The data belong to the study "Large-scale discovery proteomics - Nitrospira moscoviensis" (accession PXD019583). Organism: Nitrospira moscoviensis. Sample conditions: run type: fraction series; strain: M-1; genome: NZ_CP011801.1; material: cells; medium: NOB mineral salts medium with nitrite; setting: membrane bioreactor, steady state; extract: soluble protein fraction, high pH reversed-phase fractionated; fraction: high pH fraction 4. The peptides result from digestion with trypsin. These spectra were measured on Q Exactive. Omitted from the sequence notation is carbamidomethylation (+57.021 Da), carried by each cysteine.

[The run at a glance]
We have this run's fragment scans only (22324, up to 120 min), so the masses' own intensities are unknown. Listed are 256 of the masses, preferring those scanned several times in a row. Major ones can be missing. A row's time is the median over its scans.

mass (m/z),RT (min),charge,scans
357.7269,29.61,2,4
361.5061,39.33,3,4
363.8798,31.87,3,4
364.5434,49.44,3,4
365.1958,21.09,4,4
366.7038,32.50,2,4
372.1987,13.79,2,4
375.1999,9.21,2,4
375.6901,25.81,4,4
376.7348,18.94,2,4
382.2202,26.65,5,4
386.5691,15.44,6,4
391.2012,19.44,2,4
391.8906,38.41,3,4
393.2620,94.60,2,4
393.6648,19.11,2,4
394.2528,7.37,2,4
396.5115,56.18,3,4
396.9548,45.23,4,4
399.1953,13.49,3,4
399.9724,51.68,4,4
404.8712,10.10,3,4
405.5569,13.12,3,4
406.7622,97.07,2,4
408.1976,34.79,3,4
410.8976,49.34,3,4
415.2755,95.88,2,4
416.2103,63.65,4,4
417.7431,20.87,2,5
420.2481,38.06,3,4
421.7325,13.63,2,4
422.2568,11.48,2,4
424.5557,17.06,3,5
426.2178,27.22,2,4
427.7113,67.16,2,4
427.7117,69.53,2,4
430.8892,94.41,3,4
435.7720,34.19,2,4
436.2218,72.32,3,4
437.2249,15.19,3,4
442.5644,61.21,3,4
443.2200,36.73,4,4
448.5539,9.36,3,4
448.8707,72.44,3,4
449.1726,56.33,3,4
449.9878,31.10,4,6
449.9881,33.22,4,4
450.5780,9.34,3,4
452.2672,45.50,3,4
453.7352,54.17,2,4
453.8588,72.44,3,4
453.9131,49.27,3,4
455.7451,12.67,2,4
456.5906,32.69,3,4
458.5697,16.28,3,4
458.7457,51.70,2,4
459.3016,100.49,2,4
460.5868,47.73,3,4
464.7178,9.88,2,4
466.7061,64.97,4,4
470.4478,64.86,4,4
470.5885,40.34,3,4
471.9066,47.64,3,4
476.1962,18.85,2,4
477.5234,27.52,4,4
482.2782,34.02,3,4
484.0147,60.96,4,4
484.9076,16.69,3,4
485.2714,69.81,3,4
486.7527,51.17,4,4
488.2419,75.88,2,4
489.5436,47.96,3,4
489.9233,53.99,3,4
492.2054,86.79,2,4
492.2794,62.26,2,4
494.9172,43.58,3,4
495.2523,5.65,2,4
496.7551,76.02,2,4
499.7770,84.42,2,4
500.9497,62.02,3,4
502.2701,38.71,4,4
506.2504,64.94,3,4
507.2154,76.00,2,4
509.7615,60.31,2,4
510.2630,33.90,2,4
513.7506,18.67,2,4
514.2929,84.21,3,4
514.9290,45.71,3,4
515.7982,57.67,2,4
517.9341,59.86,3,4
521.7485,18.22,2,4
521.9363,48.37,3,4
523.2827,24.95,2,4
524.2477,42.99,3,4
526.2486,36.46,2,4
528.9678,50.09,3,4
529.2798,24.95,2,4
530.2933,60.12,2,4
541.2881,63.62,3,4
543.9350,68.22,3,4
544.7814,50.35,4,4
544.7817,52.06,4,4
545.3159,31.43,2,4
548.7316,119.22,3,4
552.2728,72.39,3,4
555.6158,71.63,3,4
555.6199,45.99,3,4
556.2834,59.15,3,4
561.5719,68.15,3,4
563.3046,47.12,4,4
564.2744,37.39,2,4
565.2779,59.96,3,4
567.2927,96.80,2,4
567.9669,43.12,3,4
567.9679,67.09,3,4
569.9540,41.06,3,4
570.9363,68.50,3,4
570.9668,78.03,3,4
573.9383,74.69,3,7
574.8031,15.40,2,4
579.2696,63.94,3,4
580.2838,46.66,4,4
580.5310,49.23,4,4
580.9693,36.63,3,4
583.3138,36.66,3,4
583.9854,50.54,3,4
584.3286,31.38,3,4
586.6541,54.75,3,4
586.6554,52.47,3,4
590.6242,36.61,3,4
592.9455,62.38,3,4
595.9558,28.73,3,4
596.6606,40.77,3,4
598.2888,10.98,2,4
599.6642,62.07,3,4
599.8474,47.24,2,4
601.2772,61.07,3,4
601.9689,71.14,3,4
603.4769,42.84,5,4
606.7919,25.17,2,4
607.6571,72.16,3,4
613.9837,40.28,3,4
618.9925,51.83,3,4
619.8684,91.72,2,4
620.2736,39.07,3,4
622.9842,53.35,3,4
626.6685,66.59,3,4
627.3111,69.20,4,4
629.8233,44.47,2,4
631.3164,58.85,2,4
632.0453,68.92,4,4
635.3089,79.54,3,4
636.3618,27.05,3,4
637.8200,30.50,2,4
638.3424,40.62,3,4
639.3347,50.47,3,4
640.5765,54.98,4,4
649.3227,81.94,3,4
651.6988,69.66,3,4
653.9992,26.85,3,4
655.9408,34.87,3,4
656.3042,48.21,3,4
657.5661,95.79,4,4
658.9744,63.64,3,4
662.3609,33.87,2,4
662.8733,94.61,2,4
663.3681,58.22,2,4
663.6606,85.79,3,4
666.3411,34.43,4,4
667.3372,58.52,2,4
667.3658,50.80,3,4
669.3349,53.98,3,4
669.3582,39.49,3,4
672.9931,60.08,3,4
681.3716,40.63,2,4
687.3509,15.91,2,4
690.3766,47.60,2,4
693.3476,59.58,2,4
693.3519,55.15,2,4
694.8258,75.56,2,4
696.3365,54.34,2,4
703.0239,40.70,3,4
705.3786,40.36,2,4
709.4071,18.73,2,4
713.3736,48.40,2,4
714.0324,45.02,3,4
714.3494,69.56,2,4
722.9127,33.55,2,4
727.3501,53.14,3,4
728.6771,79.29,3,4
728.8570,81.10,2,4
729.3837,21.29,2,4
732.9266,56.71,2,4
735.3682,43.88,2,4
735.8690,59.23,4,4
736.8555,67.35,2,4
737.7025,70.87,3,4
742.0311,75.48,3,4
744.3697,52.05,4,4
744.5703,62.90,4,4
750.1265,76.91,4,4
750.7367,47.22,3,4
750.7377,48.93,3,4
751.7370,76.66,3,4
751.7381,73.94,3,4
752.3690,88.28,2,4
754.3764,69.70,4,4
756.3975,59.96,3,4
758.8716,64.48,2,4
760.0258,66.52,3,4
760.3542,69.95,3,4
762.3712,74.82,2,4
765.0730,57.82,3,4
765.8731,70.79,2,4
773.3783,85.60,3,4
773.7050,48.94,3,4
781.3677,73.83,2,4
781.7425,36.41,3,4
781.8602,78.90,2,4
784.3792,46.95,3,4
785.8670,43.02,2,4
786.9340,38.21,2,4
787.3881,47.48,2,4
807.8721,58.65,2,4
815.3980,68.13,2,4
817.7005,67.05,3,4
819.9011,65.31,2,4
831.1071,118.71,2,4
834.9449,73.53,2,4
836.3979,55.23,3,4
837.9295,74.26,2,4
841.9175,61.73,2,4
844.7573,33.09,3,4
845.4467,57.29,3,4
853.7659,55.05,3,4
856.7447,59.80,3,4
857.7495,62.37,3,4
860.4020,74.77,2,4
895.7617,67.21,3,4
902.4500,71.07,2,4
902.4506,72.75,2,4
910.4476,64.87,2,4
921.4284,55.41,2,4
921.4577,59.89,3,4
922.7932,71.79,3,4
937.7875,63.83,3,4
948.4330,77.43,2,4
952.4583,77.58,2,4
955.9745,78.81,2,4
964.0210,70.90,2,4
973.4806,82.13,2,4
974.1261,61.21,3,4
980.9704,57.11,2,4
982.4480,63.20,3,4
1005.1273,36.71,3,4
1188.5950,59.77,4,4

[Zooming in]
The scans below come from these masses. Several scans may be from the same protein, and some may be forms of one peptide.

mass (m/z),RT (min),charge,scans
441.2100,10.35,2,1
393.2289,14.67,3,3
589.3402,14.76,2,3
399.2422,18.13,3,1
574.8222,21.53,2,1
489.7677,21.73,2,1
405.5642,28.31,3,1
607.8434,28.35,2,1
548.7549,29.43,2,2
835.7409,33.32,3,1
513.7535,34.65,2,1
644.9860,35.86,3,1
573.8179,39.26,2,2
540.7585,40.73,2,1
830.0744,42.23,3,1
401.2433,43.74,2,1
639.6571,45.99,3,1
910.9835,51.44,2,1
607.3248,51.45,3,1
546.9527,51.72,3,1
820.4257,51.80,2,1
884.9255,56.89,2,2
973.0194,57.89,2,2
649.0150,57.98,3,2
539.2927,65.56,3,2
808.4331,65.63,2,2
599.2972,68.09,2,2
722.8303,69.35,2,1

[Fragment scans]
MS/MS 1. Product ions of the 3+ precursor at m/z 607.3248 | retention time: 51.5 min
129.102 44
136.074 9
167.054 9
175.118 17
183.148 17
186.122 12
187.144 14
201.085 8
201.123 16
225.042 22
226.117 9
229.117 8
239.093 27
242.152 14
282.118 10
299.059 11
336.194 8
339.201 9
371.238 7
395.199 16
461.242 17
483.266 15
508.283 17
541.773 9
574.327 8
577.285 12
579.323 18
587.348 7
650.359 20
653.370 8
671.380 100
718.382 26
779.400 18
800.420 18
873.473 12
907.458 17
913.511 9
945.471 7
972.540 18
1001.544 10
Labelled peaks: y6 671.380; b7 650.359; y7 800.420; b6 579.323; b8 779.400; b5 508.283; y1 175.118; y4 461.242; b9 907.458; b4 395.199; y10-NH3²⁺ 577.285; b3 282.118; y8 913.511; internal-PIQ 339.201; y5 574.327; y6²⁺ 336.194; internal-AE 201.085; y6-H2O 653.370
Shortlist:
- SGHLLAAEQLEPIQSAR	99%
Source protein: YCII-related domain-containing protein (NITMOv2_0940, A0A0K2G928)

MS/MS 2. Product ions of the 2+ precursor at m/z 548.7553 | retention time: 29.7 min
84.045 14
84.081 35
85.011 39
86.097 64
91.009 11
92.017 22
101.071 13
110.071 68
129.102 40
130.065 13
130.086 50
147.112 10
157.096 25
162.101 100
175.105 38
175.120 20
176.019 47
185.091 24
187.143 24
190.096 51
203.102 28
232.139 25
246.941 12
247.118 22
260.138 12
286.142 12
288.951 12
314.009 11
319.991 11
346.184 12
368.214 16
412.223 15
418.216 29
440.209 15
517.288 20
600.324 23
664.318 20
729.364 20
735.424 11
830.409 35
Labelled peaks: a2 175.105; y7-CH4SO 830.409; y3 418.216; b2 203.102; y2 232.139; b2-H2O 185.091; y5-CH4SO 600.324; y5 664.318; y6-CH4SO 729.364; y4 517.288; y1 175.120; imm. E-H2O 84.045; b3-H2O 286.142
Shortlist:
- TTTEM(+15.99)VWGR	99%
Source protein: Uncharacterized protein (NITMOv2_0737, A0A0K2G889)

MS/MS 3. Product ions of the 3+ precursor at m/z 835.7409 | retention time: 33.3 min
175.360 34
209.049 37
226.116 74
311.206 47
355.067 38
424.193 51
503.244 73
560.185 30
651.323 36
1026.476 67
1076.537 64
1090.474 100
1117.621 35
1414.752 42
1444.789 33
Labelled peaks: y12 1090.474; internal-APG 226.116; y5 503.244; y12-CH4SO 1026.476; b12 1076.537; b5 424.193; b16 1414.752; b15²⁺ 651.323
Shortlist:
- AGHSAPAKGDLAPGAIPAM(+15.99)AGGSPGKDS at M+1	60%
Source protein: Uncharacterized protein (NITMOv2_0737, A0A0K2G889), if the peptide is right

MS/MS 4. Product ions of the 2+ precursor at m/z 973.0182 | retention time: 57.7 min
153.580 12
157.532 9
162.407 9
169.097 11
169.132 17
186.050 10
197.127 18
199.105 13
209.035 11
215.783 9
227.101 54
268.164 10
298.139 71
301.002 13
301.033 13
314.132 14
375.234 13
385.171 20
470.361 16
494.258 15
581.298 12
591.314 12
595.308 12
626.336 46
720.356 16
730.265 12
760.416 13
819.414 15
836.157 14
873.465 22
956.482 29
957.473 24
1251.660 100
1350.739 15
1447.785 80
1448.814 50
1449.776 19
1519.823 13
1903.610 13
Labelled peaks: y11 1251.660; y13 1447.785; internal-PEA 298.139; y11²⁺ 626.336; y8 956.482; internal-SPEA 385.171; y6 720.356; y12 1350.739; y7 819.414; internal-PEAPV 494.258; internal-SPE 314.132; y3 375.234; b6 595.308; y5 591.314; internal-APV 268.164
Shortlist:
- ISPEAPVPVVHVESESLR	90%
Source protein: D-beta-D-heptose 7-phosphate kinase, domain I of bifunctional protein HldE (rfaEa, A0A0K2GFG7)

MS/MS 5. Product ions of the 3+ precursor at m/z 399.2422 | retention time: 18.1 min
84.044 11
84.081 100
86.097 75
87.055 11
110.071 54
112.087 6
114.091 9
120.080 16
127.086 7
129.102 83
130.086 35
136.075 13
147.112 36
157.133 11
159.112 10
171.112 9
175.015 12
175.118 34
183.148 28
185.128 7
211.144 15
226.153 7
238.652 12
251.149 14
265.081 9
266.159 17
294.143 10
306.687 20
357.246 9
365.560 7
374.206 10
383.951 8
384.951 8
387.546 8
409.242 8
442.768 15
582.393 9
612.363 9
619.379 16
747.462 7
Labelled peaks: imm. K-NH3 84.081; y1-H2O 129.102; imm. L/I 86.097; imm. H 110.071; y1 147.112; y1-NH3 130.086; y5 619.379; y7²⁺ 442.768; imm. Y 136.075; internal-PIY 374.206; a2 171.112; y3 409.242; y9³⁺ 365.560
Shortlist:
- TPLHKPIYVK	99%
Source protein: DNA gyrase subunit B (gyrB, A0A0K2G792)

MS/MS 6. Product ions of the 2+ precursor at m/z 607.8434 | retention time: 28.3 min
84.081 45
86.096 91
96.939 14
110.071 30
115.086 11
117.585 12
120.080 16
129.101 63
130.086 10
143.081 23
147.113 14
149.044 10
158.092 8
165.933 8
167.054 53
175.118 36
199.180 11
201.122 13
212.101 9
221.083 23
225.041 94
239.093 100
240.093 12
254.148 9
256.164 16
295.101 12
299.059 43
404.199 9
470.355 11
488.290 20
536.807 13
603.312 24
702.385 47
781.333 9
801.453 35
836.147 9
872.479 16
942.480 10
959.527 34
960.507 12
Labelled peaks: imm. L/I 86.096; y6 702.385; imm. K-NH3 84.081; y1 175.118; y7 801.453; y9 959.527; y5 603.312; b2 143.081; y4 488.290; y8 872.479; b3 256.164; y10²⁺ 536.807; a2 115.086; y1-NH3 158.092
Shortlist:
- AALSAVVDNAKR	99%
Source protein: DNA gyrase subunit B (gyrB, A0A0K2G792)

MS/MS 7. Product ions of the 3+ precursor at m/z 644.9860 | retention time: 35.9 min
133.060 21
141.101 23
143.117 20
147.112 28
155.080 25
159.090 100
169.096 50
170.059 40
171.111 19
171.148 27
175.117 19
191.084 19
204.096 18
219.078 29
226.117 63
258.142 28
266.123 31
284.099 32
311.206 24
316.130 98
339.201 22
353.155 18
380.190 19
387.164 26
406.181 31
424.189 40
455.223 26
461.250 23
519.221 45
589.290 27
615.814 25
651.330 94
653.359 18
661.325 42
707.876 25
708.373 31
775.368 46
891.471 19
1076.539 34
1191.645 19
Labelled peaks: internal-PAM(+15.99) 316.130; b15²⁺ 651.330; internal-APG 226.117; y6 519.221; b5 424.189; b12 1076.539; b3 266.123; b16²⁺ iso1 708.373; b5-H2O 406.181; y6-CH4SO 455.223; b16²⁺ 707.876; b14²⁺ 615.814; internal-LAPG 339.201; y2 133.060; b9-H2O²⁺ 380.190; y3 204.096; b4 353.155
Shortlist:
- AGHSAPAKGDLAPGAIPAM(+15.99)AGG	90%
Source protein: Uncharacterized protein (NITMOv2_0737, A0A0K2G889)

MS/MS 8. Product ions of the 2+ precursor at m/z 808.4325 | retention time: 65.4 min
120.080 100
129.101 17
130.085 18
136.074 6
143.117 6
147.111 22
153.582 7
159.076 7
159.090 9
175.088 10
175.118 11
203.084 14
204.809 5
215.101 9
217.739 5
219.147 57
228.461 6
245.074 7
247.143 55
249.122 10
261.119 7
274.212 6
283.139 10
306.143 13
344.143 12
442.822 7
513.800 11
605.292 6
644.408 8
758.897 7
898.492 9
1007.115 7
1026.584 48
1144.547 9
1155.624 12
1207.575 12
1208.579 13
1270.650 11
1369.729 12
Labelled peaks: imm. F 120.080; a2 219.147; b2 247.143; y9 1026.584; y1 147.111; y1-NH3 130.085; y1-H2O 129.101; internal-VDE 344.143; y10 1155.624; y12 1369.729; y11 1270.650; y9²⁺ 513.800; internal-VD 215.101; y5 644.408; internal-DE 245.074; y13²⁺ 758.897
Shortlist:
- VFVDEPGLDRDLLK	99%
Source protein: DNA gyrase subunit B (gyrB, A0A0K2G792)

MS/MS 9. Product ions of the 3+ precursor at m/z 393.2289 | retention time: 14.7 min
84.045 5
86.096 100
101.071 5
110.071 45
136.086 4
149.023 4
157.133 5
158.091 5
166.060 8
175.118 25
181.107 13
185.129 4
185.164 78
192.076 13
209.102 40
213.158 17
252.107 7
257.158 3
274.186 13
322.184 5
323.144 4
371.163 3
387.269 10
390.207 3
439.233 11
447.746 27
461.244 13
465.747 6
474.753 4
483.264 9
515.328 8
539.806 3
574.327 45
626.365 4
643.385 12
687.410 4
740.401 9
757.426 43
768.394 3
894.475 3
Labelled peaks: imm. L/I 86.096; a2 185.164; imm. H 110.071; y6 757.426; internal-AH 209.102; y7²⁺ 447.746; y1 175.118; b2 213.158; y2 274.186; internal-AH-CO 181.107; y5 643.385; y7-NH3²⁺ 439.233; y3 387.269; y8²⁺ 483.264; y6-NH3 740.401; y4 515.328; internal-HN 252.107; imm. Q-NH3 84.045; internal-IAH 322.184; internal-IA-CO 157.133; imm. Q 101.071; y1-NH3 158.091; internal-AHN 323.144; y8-NH3²⁺ 474.753; internal-IA 185.129; y9²⁺ 539.806; y2-NH3 257.158; internal-NQQ 371.163
Shortlist:
- VIAHNQQIVR	99%
Source protein: D-beta-D-heptose 7-phosphate kinase, domain I of bifunctional protein HldE (rfaEa, A0A0K2GFG7)

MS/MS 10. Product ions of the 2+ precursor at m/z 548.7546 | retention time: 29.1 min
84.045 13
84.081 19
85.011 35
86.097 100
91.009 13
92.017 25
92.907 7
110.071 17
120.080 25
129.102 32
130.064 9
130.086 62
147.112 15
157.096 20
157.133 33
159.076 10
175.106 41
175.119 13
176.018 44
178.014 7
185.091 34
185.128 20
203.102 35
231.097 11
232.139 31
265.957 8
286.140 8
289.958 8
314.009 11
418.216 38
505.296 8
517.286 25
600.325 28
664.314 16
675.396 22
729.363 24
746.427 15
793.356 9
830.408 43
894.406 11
The same precursor as scan 2. The peaks in common include that scan's b2, y1, y2, y3, y4 and y5.
Labelled peaks: y7-CH4SO 830.408; a2 175.106; y3 418.216; b2 203.102; b2-H2O 185.091; y2 232.139; y5-CH4SO 600.325; y4 517.286; y6-CH4SO 729.363; y5 664.314; imm. E-H2O 84.045; y1 175.119; y7 894.406; y6 793.356; b3-H2O 286.140
Shortlist:
- TTTEM(+15.99)VWGR	99%
Source protein: Uncharacterized protein (NITMOv2_0737, A0A0K2G889)

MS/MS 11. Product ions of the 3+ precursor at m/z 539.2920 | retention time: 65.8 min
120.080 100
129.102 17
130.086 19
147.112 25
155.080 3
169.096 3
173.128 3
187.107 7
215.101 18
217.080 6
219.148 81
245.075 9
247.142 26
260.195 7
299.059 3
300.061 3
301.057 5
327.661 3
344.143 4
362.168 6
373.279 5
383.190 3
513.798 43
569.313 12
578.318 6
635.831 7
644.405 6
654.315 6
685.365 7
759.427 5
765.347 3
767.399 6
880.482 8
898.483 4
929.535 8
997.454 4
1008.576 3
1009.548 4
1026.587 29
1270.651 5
The same neutral mass as scan 8, at another charge and at about the same time. Recurring here: that scan's b2, y1, y5, y9, y9²⁺ and y11.
Labelled peaks: imm. F 120.080; a2 219.148; y9²⁺ 513.798; y9 1026.587; b2 247.142; y1 147.112; y1-NH3 130.086; internal-VD 215.101; y1-H2O 129.102; y10-H2O²⁺ 569.313; internal-DE 245.075; y8 929.535; y2 260.195; y11²⁺ 635.831; y12²⁺ 685.365; internal-VD-CO 187.107; y5 644.405; internal-FVD 362.168; internal-DE-CO 217.080; y10²⁺ 578.318; internal-PGLDRD 654.315; y3 373.279; y11 1270.651; y6 759.427; internal-VDE 344.143; internal-PGLD 383.190; internal-PG 155.080; y9-H2O 1008.576
Shortlist:
- VFVDEPGLDRDLLK	99%
Source protein: DNA gyrase subunit B (gyrB, A0A0K2G792)

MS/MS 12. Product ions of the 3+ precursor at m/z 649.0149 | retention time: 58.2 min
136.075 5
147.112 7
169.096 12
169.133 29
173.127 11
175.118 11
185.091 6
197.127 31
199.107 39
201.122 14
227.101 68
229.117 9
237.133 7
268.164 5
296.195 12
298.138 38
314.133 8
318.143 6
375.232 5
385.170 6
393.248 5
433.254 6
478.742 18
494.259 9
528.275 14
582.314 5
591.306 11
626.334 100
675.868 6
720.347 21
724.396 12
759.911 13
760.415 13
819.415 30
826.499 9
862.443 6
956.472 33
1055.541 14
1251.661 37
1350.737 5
The same neutral mass as scan 4, at another charge. Recurring here: that scan's y3, y5, y6, y7, y8, y11, y11²⁺ and y12.
Labelled peaks: y11²⁺ 626.334; internal-PE 227.101; internal-PE-CO 199.107; internal-PEA 298.138; y11 1251.661; y8 956.472; internal-PV 197.127; y7 819.415; internal-PV-CO 169.133; y6 720.347; y8²⁺ 478.742; y9²⁺ 528.275; y9 1055.541; b2 201.122; y14²⁺ iso1 760.415; y14²⁺ 759.911; internal-AP 169.096; y13²⁺ 724.396; internal-VPV 296.195; a2 173.127; y1 175.118; y5 591.306; internal-PEAPV 494.259; internal-VE 229.117; internal-SPE 314.133; internal-VH 237.133; y12²⁺ 675.868; internal-PVVH 433.254; internal-SP 185.091; internal-SPEA 385.170; y3 375.232; internal-PVPV 393.248; y12 1350.737; internal-APV 268.164
Shortlist:
- ISPEAPVPVVHVESESLR	99%
Source protein: D-beta-D-heptose 7-phosphate kinase, domain I of bifunctional protein HldE (rfaEa, A0A0K2GFG7)

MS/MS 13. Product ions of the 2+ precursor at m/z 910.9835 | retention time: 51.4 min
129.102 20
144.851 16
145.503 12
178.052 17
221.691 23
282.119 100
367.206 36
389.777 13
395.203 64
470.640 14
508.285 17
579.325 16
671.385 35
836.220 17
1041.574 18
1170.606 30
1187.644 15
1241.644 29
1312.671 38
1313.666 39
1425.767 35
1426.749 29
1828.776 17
Labelled peaks: b3 282.119; b4 395.203; y12 iso1 1313.666; y12 1312.671; a4 367.206; y13 1425.767; y6 671.385; y10 1170.606; y11 1241.644; y9 1041.574; b5 508.285; b6 579.325
Shortlist:
- SGHLLAAEQLEPIQSAR at M+1	90%
Source protein: YCII-related domain-containing protein (NITMOv2_0940, A0A0K2G928)

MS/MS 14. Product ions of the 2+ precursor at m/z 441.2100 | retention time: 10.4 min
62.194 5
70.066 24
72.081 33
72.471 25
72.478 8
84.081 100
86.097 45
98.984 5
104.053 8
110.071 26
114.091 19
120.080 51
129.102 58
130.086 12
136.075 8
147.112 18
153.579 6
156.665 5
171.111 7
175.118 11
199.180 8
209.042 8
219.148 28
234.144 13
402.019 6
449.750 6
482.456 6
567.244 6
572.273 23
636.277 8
Labelled peaks: imm. K-NH3 84.081; y1-H2O 129.102; y1 147.112; y2 234.144; y1-NH3 130.086; imm. M 104.053; y5 567.244
Shortlist:
- KWDSMSK	90%
Source protein: YCII-related domain-containing protein (NITMOv2_0940, A0A0K2G928)

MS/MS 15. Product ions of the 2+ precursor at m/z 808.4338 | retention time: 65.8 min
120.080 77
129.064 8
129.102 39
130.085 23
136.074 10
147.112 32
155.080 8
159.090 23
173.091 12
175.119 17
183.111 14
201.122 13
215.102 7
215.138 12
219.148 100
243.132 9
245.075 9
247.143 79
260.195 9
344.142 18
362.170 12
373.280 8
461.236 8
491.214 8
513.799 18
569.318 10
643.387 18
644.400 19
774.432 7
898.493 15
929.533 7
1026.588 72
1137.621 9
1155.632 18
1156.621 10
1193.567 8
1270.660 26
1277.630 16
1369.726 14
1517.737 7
Same neutral mass as scan 11, in a different charge state and at about the same time. The peaks in common include that scan's y1, y2, y3, y5, y8, y9, y9²⁺ and y11.
Labelled peaks: a2 219.148; b2 247.143; imm. F 120.080; y9 1026.588; y1-H2O 129.102; y1 147.112; y11 1270.660; y1-NH3 130.085; y5 644.400; y9²⁺ 513.799; y10 1155.632; internal-VDE 344.142; y12 1369.726; internal-FVD 362.170; y10-H2O²⁺ 569.318; internal-DE 245.075; y10-H2O 1137.621; y2 260.195; internal-PG 155.080; b4 461.236; y3 373.280; internal-FVDE 491.214; internal-VD 215.102; y8 929.533
Shortlist:
- VFVDEPGLDRDLLK	99%
Source protein: DNA gyrase subunit B (gyrB, A0A0K2G792)

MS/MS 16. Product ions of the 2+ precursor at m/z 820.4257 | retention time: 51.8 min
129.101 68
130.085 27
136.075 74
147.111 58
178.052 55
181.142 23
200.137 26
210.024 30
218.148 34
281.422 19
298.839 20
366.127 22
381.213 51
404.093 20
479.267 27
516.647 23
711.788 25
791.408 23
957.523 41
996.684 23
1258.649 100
Labelled peaks: b11 1258.649; imm. Y 136.075; y1-H2O 129.101; y1 147.111; y3 381.213; b8 957.523; y2 218.148; y1-NH3 130.085; b8²⁺ 479.267; y2-H2O 200.137; internal-SDY 366.127
Shortlist:
- LRELSCVVVSDYAK at M+1	90%
Source protein: D-beta-D-heptose 7-phosphate kinase, domain I of bifunctional protein HldE (rfaEa, A0A0K2GFG7)

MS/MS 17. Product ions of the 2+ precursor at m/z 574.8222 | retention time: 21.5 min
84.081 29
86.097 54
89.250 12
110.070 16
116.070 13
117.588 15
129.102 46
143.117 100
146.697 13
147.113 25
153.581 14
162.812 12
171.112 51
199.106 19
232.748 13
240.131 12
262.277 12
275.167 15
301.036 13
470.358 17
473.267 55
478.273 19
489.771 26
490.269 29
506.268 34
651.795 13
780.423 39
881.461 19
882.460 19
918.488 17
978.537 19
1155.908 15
Labelled peaks: a2 143.117; y4 473.267; imm. L/I 86.097; b2 171.112; y1-H2O 129.102; y7 780.423; internal-PTGLH 506.268; imm. K-NH3 84.081; y9²⁺ iso1 490.269; y9²⁺ 489.771; y1 147.113; internal-PT 199.106; y9 978.537; imm. H 110.070; y2 275.167
Shortlist:
- GIPTGLHPTQK	99%
Source protein: DNA gyrase subunit B (gyrB, A0A0K2G792)

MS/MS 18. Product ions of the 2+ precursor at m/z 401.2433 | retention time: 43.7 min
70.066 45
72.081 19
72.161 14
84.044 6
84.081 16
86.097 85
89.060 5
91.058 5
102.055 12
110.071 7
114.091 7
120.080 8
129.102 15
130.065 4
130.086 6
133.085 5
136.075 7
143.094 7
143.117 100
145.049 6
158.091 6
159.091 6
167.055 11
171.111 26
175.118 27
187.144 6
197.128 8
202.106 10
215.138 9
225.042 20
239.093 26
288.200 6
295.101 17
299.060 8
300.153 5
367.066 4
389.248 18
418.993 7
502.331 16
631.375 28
Labelled peaks: a2 143.117; imm. L/I 86.097; y5 631.375; y1 175.118; b2 171.111; y3 389.248; y4 502.331; imm. E 102.055; internal-IT 215.138; internal-IT-H2O 197.128; internal-IT-CO 187.144; y2 288.200; y1-NH3 158.091; imm. E-H2O 84.044; b3 300.153
Shortlist:
- GLEITLR	85%
Source protein: DNA gyrase subunit B (gyrB, A0A0K2G792)

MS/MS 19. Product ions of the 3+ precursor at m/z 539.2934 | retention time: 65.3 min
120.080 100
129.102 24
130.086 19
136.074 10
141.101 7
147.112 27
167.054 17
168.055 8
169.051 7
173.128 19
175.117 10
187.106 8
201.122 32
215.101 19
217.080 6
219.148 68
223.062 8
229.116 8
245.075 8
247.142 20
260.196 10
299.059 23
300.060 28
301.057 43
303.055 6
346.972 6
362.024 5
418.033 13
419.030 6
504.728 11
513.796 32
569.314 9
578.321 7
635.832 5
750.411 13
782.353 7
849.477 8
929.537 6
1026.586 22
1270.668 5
Same precursor as scan 11 and at about the same time. Recurring here: that scan's y1, y2, y8, y9, y9²⁺, y10²⁺, y11 and y11²⁺.
Labelled peaks: imm. F 120.080; a2 219.148; y9²⁺ 513.796; internal-LD-CO 201.122; y1 147.112; y1-H2O 129.102; y9 1026.586; b2 247.142; internal-VD 215.101; y1-NH3 130.086; y2 260.196; y10-H2O²⁺ 569.314; internal-LD 229.116; internal-DE 245.075; internal-VD-CO 187.106; y10²⁺ 578.321; y8 929.537; internal-DE-CO 217.080; y11 1270.668; y11²⁺ 635.832
Shortlist:
- VFVDEPGLDRDLLK	99%
Source protein: DNA gyrase subunit B (gyrB, A0A0K2G792)

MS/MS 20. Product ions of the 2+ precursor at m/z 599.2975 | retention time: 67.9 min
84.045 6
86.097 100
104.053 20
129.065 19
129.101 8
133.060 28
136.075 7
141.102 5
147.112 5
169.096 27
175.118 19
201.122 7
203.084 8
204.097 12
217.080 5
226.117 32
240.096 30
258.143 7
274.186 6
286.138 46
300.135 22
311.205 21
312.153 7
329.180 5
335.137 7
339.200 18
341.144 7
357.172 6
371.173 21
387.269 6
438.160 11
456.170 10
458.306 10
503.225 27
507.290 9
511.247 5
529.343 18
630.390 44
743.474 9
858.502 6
Labelled peaks: imm. L/I 86.097; b3 286.138; internal-APG 226.117; y2 133.060; y6 503.225; internal-PAM 300.135; internal-PAMA 371.173; imm. M 104.053; internal-LAPG 339.200; y3 204.097; internal-PGAIPA 507.290; y4 335.137; a3 258.143; b4 357.172; b6 511.247; a4 329.180
Shortlist:
- GDLAPGAIPAMAGG	99%
Source protein: Uncharacterized protein (NITMOv2_0737, A0A0K2G889)

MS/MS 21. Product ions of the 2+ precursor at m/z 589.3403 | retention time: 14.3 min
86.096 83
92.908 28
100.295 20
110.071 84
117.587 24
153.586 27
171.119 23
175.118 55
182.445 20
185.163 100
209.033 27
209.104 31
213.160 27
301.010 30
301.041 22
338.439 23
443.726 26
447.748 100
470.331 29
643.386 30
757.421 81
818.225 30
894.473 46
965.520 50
The same neutral mass as scan 9, at another charge and at about the same time. Shared peaks include that scan's b2, y1, y5, y6 and y7²⁺.
Labelled peaks: a2 185.163; y7²⁺ 447.748; imm. H 110.071; imm. L/I 86.096; y6 757.421; y1 175.118; y8 965.520; y7 894.473; internal-AH 209.104; y5 643.386; b2 213.160
Shortlist:
- VIAHNQQIVR	99%
Source protein: D-beta-D-heptose 7-phosphate kinase, domain I of bifunctional protein HldE (rfaEa, A0A0K2GFG7)

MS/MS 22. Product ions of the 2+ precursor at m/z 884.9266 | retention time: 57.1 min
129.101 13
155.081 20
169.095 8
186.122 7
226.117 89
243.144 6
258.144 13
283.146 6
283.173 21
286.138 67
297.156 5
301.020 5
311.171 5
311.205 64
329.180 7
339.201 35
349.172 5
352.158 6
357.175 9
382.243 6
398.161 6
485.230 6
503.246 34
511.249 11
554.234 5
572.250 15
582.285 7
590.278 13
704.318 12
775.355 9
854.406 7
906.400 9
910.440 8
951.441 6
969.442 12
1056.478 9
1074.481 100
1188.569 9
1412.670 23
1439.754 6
Compared with scan 20, this peptide measures about 571.26 Da heavier. Shared peaks include scan 20's b3, b4 and b6. Moved by the same mass: scan 20's y2 to 704.318 (y8 here), y3 to 775.355 (y9 here), y4 to 906.400 (y10 here), y6 to 1074.481 (y12 here).
Labelled peaks: y12 1074.481; internal-APG 226.117; b3 286.138; internal-LAPG 339.201; y5 503.246; y16 1412.670; internal-PGK 283.173; internal-PG 155.081; y6 590.278; a3 258.144; y8 704.318; b6 511.249; y9 775.355; b4 357.175; y12-H2O 1056.478; y10 906.400; internal-AP 169.095; b7 582.285; internal-GK 186.122; a4 329.180; y5-H2O 485.230; internal-APGA 297.156; y3 349.172
Shortlist:
- GDLAPGAIPAMAGGSPGKDS	99%
Source protein: Uncharacterized protein (NITMOv2_0737, A0A0K2G889)

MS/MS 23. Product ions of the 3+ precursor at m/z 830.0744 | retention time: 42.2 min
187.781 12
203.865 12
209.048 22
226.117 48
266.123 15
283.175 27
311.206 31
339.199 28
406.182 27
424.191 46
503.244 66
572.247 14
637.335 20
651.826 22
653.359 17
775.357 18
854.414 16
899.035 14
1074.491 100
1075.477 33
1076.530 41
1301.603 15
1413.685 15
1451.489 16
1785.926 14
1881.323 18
Against scan 22, the neutral mass is about 719.36 Da heavier. Recurring here: scan 22's y5, y9 and y12. Moved by the same mass: scan 22's b4 to 1076.530 (b12 here).
Labelled peaks: y12 1074.491; y5 503.244; internal-APG 226.117; b5 424.191; b12 1076.530; internal-LAPG 339.199; b5-H2O 406.182; internal-PGK 283.175; y9 775.357; b3 266.123
Shortlist:
- AGHSAPAKGDLAPGAIPAMAGGSPGKDS	60%
Source protein: Uncharacterized protein (NITMOv2_0737, A0A0K2G889), if the peptide is right

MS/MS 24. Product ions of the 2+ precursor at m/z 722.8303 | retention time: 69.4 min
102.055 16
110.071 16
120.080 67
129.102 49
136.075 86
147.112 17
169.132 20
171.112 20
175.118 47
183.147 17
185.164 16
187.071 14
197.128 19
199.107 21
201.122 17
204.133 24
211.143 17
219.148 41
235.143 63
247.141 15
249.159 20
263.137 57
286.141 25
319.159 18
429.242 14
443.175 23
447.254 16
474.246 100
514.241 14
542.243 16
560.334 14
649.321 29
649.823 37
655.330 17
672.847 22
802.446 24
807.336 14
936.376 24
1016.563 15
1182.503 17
Labelled peaks: y4 474.246; imm. Y 136.075; imm. F 120.080; a2 235.143; b2 263.137; y1 175.118; internal-VF-CO 219.148; y8 936.376; imm. E 102.055; internal-VF 247.141; y7 807.336
Shortlist:
- YVFVESMDPAMR	90%
Source protein: Putative Anion-selective porin (NITMOv2_1528, A0A0K2GAI7)

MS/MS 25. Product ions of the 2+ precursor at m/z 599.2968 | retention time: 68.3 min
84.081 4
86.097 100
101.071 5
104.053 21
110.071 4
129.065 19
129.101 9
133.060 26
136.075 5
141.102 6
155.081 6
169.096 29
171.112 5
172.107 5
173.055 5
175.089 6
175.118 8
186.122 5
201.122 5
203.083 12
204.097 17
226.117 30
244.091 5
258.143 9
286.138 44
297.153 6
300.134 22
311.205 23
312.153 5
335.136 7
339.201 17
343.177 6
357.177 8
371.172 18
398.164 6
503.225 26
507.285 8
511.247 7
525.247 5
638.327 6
The same precursor as scan 20 and at about the same time. The peaks in common include scan 20's b3, b4, b6, y2, y3, y4 and y6.
Labelled peaks: imm. L/I 86.097; b3 286.138; internal-APG 226.117; internal-AP 169.096; y2 133.060; y6 503.225; internal-PAM 300.134; imm. M 104.053; internal-GA 129.065; internal-PAMA 371.172; internal-LAPG 339.201; y3 204.097; internal-AM 203.083; a3 258.143; b4 357.177; y4 335.136; b6 511.247; internal-AP-CO 141.102; internal-PG 155.081; internal-AM-CO 175.089; internal-APGA 297.153; internal-GA-CO 101.071; b2 173.055
Shortlist:
- GDLAPGAIPAMAGG	99%
Source protein: Uncharacterized protein (NITMOv2_0737, A0A0K2G889)

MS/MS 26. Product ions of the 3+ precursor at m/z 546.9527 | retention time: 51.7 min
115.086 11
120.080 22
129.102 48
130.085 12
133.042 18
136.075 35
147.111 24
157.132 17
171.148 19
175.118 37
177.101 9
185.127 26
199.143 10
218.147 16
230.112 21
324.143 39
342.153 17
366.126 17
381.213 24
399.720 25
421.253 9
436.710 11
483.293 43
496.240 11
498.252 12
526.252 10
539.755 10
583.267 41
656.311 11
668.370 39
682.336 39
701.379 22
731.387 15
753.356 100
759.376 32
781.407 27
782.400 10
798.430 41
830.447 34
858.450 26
Labelled peaks: y1-H2O 129.102; y5 583.267; y6 682.336; imm. Y 136.075; a7 830.447; b6 759.376; y7 781.407; b7 858.450; y3 381.213; y1 147.111; imm. C(cam) 133.042; internal-SDY 366.126; y2 218.147; a6 731.387; y1-NH3 130.085; y4 496.240
Shortlist:
- LRELSCVVVSDYAK	99%
Source protein: D-beta-D-heptose 7-phosphate kinase, domain I of bifunctional protein HldE (rfaEa, A0A0K2GFG7)

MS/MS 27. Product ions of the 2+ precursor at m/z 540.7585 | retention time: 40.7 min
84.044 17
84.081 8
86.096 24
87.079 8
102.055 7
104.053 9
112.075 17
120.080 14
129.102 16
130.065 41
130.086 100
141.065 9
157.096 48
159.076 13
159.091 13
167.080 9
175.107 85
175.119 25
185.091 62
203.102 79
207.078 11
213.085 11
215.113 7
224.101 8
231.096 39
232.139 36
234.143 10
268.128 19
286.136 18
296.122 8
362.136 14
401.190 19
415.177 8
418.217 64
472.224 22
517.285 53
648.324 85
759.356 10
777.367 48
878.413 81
Against scan 10, this peptide measures about 15.99 Da lighter. Recurring here: that scan's b2, y1, y2, y3 and y4. Moved by the same mass: scan 10's y5 to 648.324, y6 to 777.367, y7 to 878.413.
Labelled peaks: a2 175.107; y5 648.324; y7 878.413; b2 203.102; y3 418.217; b2-H2O 185.091; y4 517.285; y6 777.367; internal-TE 231.096; y2 232.139; y1 175.119; y3-NH3 401.190; b3-H2O 286.136; imm. E-H2O 84.044; internal-TEM 362.136; imm. W 159.091; internal-TE-H2O 213.085; y6-H2O 759.356; imm. M 104.053; b4-H2O 415.177; imm. E 102.055; y2-NH3 215.113
Shortlist:
- TTTEMVWGR	99%
Source protein: Uncharacterized protein (NITMOv2_0737, A0A0K2G889)

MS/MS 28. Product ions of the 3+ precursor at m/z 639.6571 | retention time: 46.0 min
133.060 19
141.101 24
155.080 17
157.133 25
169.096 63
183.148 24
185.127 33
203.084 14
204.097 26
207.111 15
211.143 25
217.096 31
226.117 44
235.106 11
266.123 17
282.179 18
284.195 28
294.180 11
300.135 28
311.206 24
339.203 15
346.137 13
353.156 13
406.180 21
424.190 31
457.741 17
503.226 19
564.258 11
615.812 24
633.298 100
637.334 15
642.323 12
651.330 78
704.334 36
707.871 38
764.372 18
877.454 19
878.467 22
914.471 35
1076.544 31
Relative to scan 7, this peptide measures about 15.99 Da lighter. Shared peaks include scan 7's b4, b5, b12, b14²⁺, b15²⁺, b16²⁺, y2 and y3. Moved by the same mass: that scan's y6 to 503.226.
Labelled peaks: b15²⁺ 651.330; internal-APG 226.117; b16²⁺ 707.871; b12 1076.544; b5 424.190; internal-PAM 300.135; y3 204.097; b14²⁺ 615.812; y2 133.060; y6 503.226; internal-LAP 282.179; b3 266.123; internal-LAPG 339.203; b4 353.156; b15-H2O²⁺ 642.323
Shortlist:
- AGHSAPAKGDLAPGAIPAMAGG	90%
Source protein: Uncharacterized protein (NITMOv2_0737, A0A0K2G889)

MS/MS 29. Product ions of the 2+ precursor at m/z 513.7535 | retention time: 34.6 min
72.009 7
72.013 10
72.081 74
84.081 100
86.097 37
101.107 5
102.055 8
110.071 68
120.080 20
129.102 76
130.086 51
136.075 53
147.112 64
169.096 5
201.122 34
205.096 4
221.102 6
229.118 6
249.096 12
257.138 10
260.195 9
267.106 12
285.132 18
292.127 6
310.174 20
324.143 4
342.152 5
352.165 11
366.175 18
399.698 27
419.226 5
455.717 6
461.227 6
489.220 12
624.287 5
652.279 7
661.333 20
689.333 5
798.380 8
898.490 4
Labelled peaks: imm. K-NH3 84.081; y1-H2O 129.102; imm. V 72.081; imm. H 110.071; y1 147.112; imm. Y 136.075; y1-NH3 130.086; a2 201.122; y6²⁺ 399.698; imm. F 120.080; y2 310.174; y5 661.333; b3 366.175; internal-HF 285.132; internal-EH 267.106; internal-EH-H2O 249.096; internal-HFGF 489.220; internal-FGF 352.165; internal-HF-CO 257.138; imm. E 102.055; b2 229.118; internal-HFG 342.152; imm. K 101.107; internal-FG 205.096
Shortlist:
- VEHFGFYK	99%
Source protein: D-beta-D-heptose 7-phosphate kinase, domain I of bifunctional protein HldE (rfaEa, A0A0K2GFG7)

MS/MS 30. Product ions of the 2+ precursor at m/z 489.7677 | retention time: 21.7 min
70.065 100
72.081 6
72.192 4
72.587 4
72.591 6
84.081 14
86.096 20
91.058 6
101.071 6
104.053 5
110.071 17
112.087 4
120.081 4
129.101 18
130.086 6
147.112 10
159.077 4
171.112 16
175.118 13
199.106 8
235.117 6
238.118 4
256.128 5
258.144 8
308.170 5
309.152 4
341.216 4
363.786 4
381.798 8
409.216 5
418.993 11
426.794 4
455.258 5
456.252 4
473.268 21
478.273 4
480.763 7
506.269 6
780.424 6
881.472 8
Against scan 17, this peptide measures about 170.11 Da lighter. Shared peaks include that scan's y1, y4 and y7.
Labelled peaks: imm. P 70.065; y4 473.268; imm. L/I 86.096; y1-H2O 129.101; imm. H 110.071; a2 171.112; imm. K-NH3 84.081; y1 147.112; b2 199.106; y2-NH3 258.144; y8 881.472; parent-H2O²⁺ 480.763; b5 506.269; y7 780.424; y1-NH3 130.086; imm. Q 101.071; internal-HP 235.117; y4-H2O 455.258; b3 256.128; internal-TGLH 409.216; internal-GLH 308.170; a5 478.273; b3-H2O 238.118; internal-TG 159.077
Shortlist:
- PTGLHPTQK	99%
Source protein: DNA gyrase subunit B (gyrB, A0A0K2G792)

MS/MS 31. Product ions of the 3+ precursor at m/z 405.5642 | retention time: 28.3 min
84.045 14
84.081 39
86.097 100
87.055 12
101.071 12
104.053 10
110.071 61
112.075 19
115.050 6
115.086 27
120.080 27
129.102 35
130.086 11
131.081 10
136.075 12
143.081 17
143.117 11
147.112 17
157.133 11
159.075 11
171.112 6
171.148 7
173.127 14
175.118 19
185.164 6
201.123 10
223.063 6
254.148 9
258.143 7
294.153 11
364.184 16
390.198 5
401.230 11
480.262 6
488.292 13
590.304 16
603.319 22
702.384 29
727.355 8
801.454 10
The same neutral mass as scan 6, at another charge and at about the same time. The peaks in common include scan 6's b2, y1, y4, y5, y6 and y7.
Labelled peaks: imm. L/I 86.097; imm. K-NH3 84.081; y6 702.384; a2 115.086; y5 603.319; y1 175.118; b2 143.081; y4 488.292; imm. N 87.055; y7²⁺ 401.230; y7 801.454; internal-SAV 258.143; y9²⁺ 480.262
Shortlist:
- AALSAVVDNAKR	99%
Source protein: DNA gyrase subunit B (gyrB, A0A0K2G792)

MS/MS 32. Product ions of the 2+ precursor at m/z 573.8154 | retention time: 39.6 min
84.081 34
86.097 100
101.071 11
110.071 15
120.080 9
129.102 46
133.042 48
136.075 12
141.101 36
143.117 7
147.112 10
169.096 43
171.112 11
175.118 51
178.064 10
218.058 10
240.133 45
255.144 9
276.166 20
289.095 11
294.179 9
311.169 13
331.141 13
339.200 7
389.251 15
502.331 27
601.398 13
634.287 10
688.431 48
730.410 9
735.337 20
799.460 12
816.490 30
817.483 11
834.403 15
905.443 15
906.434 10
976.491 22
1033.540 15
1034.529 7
Labelled peaks: imm. L/I 86.097; y1 175.118; imm. C(cam) 133.042; y6 688.431; y7 816.490; y4 502.331; y2 276.166; y9 1033.540; y3 389.251; y5 601.398; b3 331.141; y7-NH3 799.460; internal-CQ 289.095; imm. Q 101.071; b2 171.112; internal-GC 218.058; a2 143.117
Shortlist:
- LGCQSVLITR	99%
Source protein: D-beta-D-heptose 7-phosphate kinase, domain I of bifunctional protein HldE (rfaEa, A0A0K2GFG7)
Further peaks fit a co-eluting peptide: APAAVTAWSDR, charge 2, m/z 572.79; its peaks: b2 169.096; b3 240.133; b4 311.169; y5 634.287; y6 735.337; y7 834.403; y8 905.443

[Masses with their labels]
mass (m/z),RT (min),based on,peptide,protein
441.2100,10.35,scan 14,KWDSMSK,YCII-related domain-containing protein (A0A0K2G928)
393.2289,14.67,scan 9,VIAHNQQIVR,rfaEa
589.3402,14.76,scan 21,VIAHNQQIVR,rfaEa
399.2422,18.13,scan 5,TPLHKPIYVK,gyrB
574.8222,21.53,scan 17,GIPTGLHPTQK,gyrB
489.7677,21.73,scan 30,PTGLHPTQK,gyrB
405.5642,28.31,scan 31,AALSAVVDNAKR,gyrB
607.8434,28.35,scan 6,AALSAVVDNAKR,gyrB
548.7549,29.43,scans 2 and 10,TTTEM(+15.99)VWGR,Uncharacterized protein (A0A0K2G889)
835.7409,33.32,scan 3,AGHSAPAKGDLAPGAIPAM(+15.99)AGGSPGKDS at M+1 (uncertain),"Uncharacterized protein (A0A0K2G889), if the peptide is right"
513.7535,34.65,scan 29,VEHFGFYK,rfaEa
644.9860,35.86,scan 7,AGHSAPAKGDLAPGAIPAM(+15.99)AGG,Uncharacterized protein (A0A0K2G889)
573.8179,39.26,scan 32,LGCQSVLITR,rfaEa
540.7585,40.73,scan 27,TTTEMVWGR,Uncharacterized protein (A0A0K2G889)
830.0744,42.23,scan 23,AGHSAPAKGDLAPGAIPAMAGGSPGKDS (uncertain),"Uncharacterized protein (A0A0K2G889), if the peptide is right"
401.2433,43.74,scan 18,GLEITLR,gyrB
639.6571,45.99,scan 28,AGHSAPAKGDLAPGAIPAMAGG,Uncharacterized protein (A0A0K2G889)
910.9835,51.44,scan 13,SGHLLAAEQLEPIQSAR at M+1,YCII-related domain-containing protein (A0A0K2G928)
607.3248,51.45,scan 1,SGHLLAAEQLEPIQSAR,YCII-related domain-containing protein (A0A0K2G928)
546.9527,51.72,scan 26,LRELSCVVVSDYAK,rfaEa
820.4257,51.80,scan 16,LRELSCVVVSDYAK at M+1,rfaEa
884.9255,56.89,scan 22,GDLAPGAIPAMAGGSPGKDS,Uncharacterized protein (A0A0K2G889)
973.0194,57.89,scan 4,ISPEAPVPVVHVESESLR,rfaEa
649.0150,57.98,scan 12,ISPEAPVPVVHVESESLR,rfaEa
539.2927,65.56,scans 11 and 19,VFVDEPGLDRDLLK,gyrB
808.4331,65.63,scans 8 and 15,VFVDEPGLDRDLLK,gyrB
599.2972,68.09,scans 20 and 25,GDLAPGAIPAMAGG,Uncharacterized protein (A0A0K2G889)
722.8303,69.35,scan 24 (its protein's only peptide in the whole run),YVFVESMDPAMR,Putative Anion-selective porin (A0A0K2GAI7) (rests on one peptide)

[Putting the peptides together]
- Scans 1, 13 and 14: 2 peptides of YCII-related domain-containing protein (NITMOv2_0940, A0A0K2G928). These scans cover residues 55-61 and 81-97 of its 158 residues.
- Scans 2, 7, 10, 20, 22, 25, 27 and 28: 4 peptides of Uncharacterized protein (NITMOv2_0737, A0A0K2G889). These scans cover residues 491-499 and 584-611 of its 611 residues. Scans 3 and 23 may belong here too.
- Scans 4, 9, 12, 16, 21, 26, 29 and 32: 5 peptides of D-beta-D-heptose 7-phosphate kinase, domain I of bifunctional protein HldE (rfaEa, A0A0K2GFG7). These scans cover residues 49-66, 127-136, 161-174, 202-209 and 246-255 of its 338 residues.
- Scans 5, 6, 8, 11, 15, 17, 18, 19, 30 and 31: 6 peptides of DNA gyrase subunit B (gyrB, A0A0K2G792). These scans cover residues 86-96, 208-214, 244-253, 627-640 and 643-654 of its 822 residues.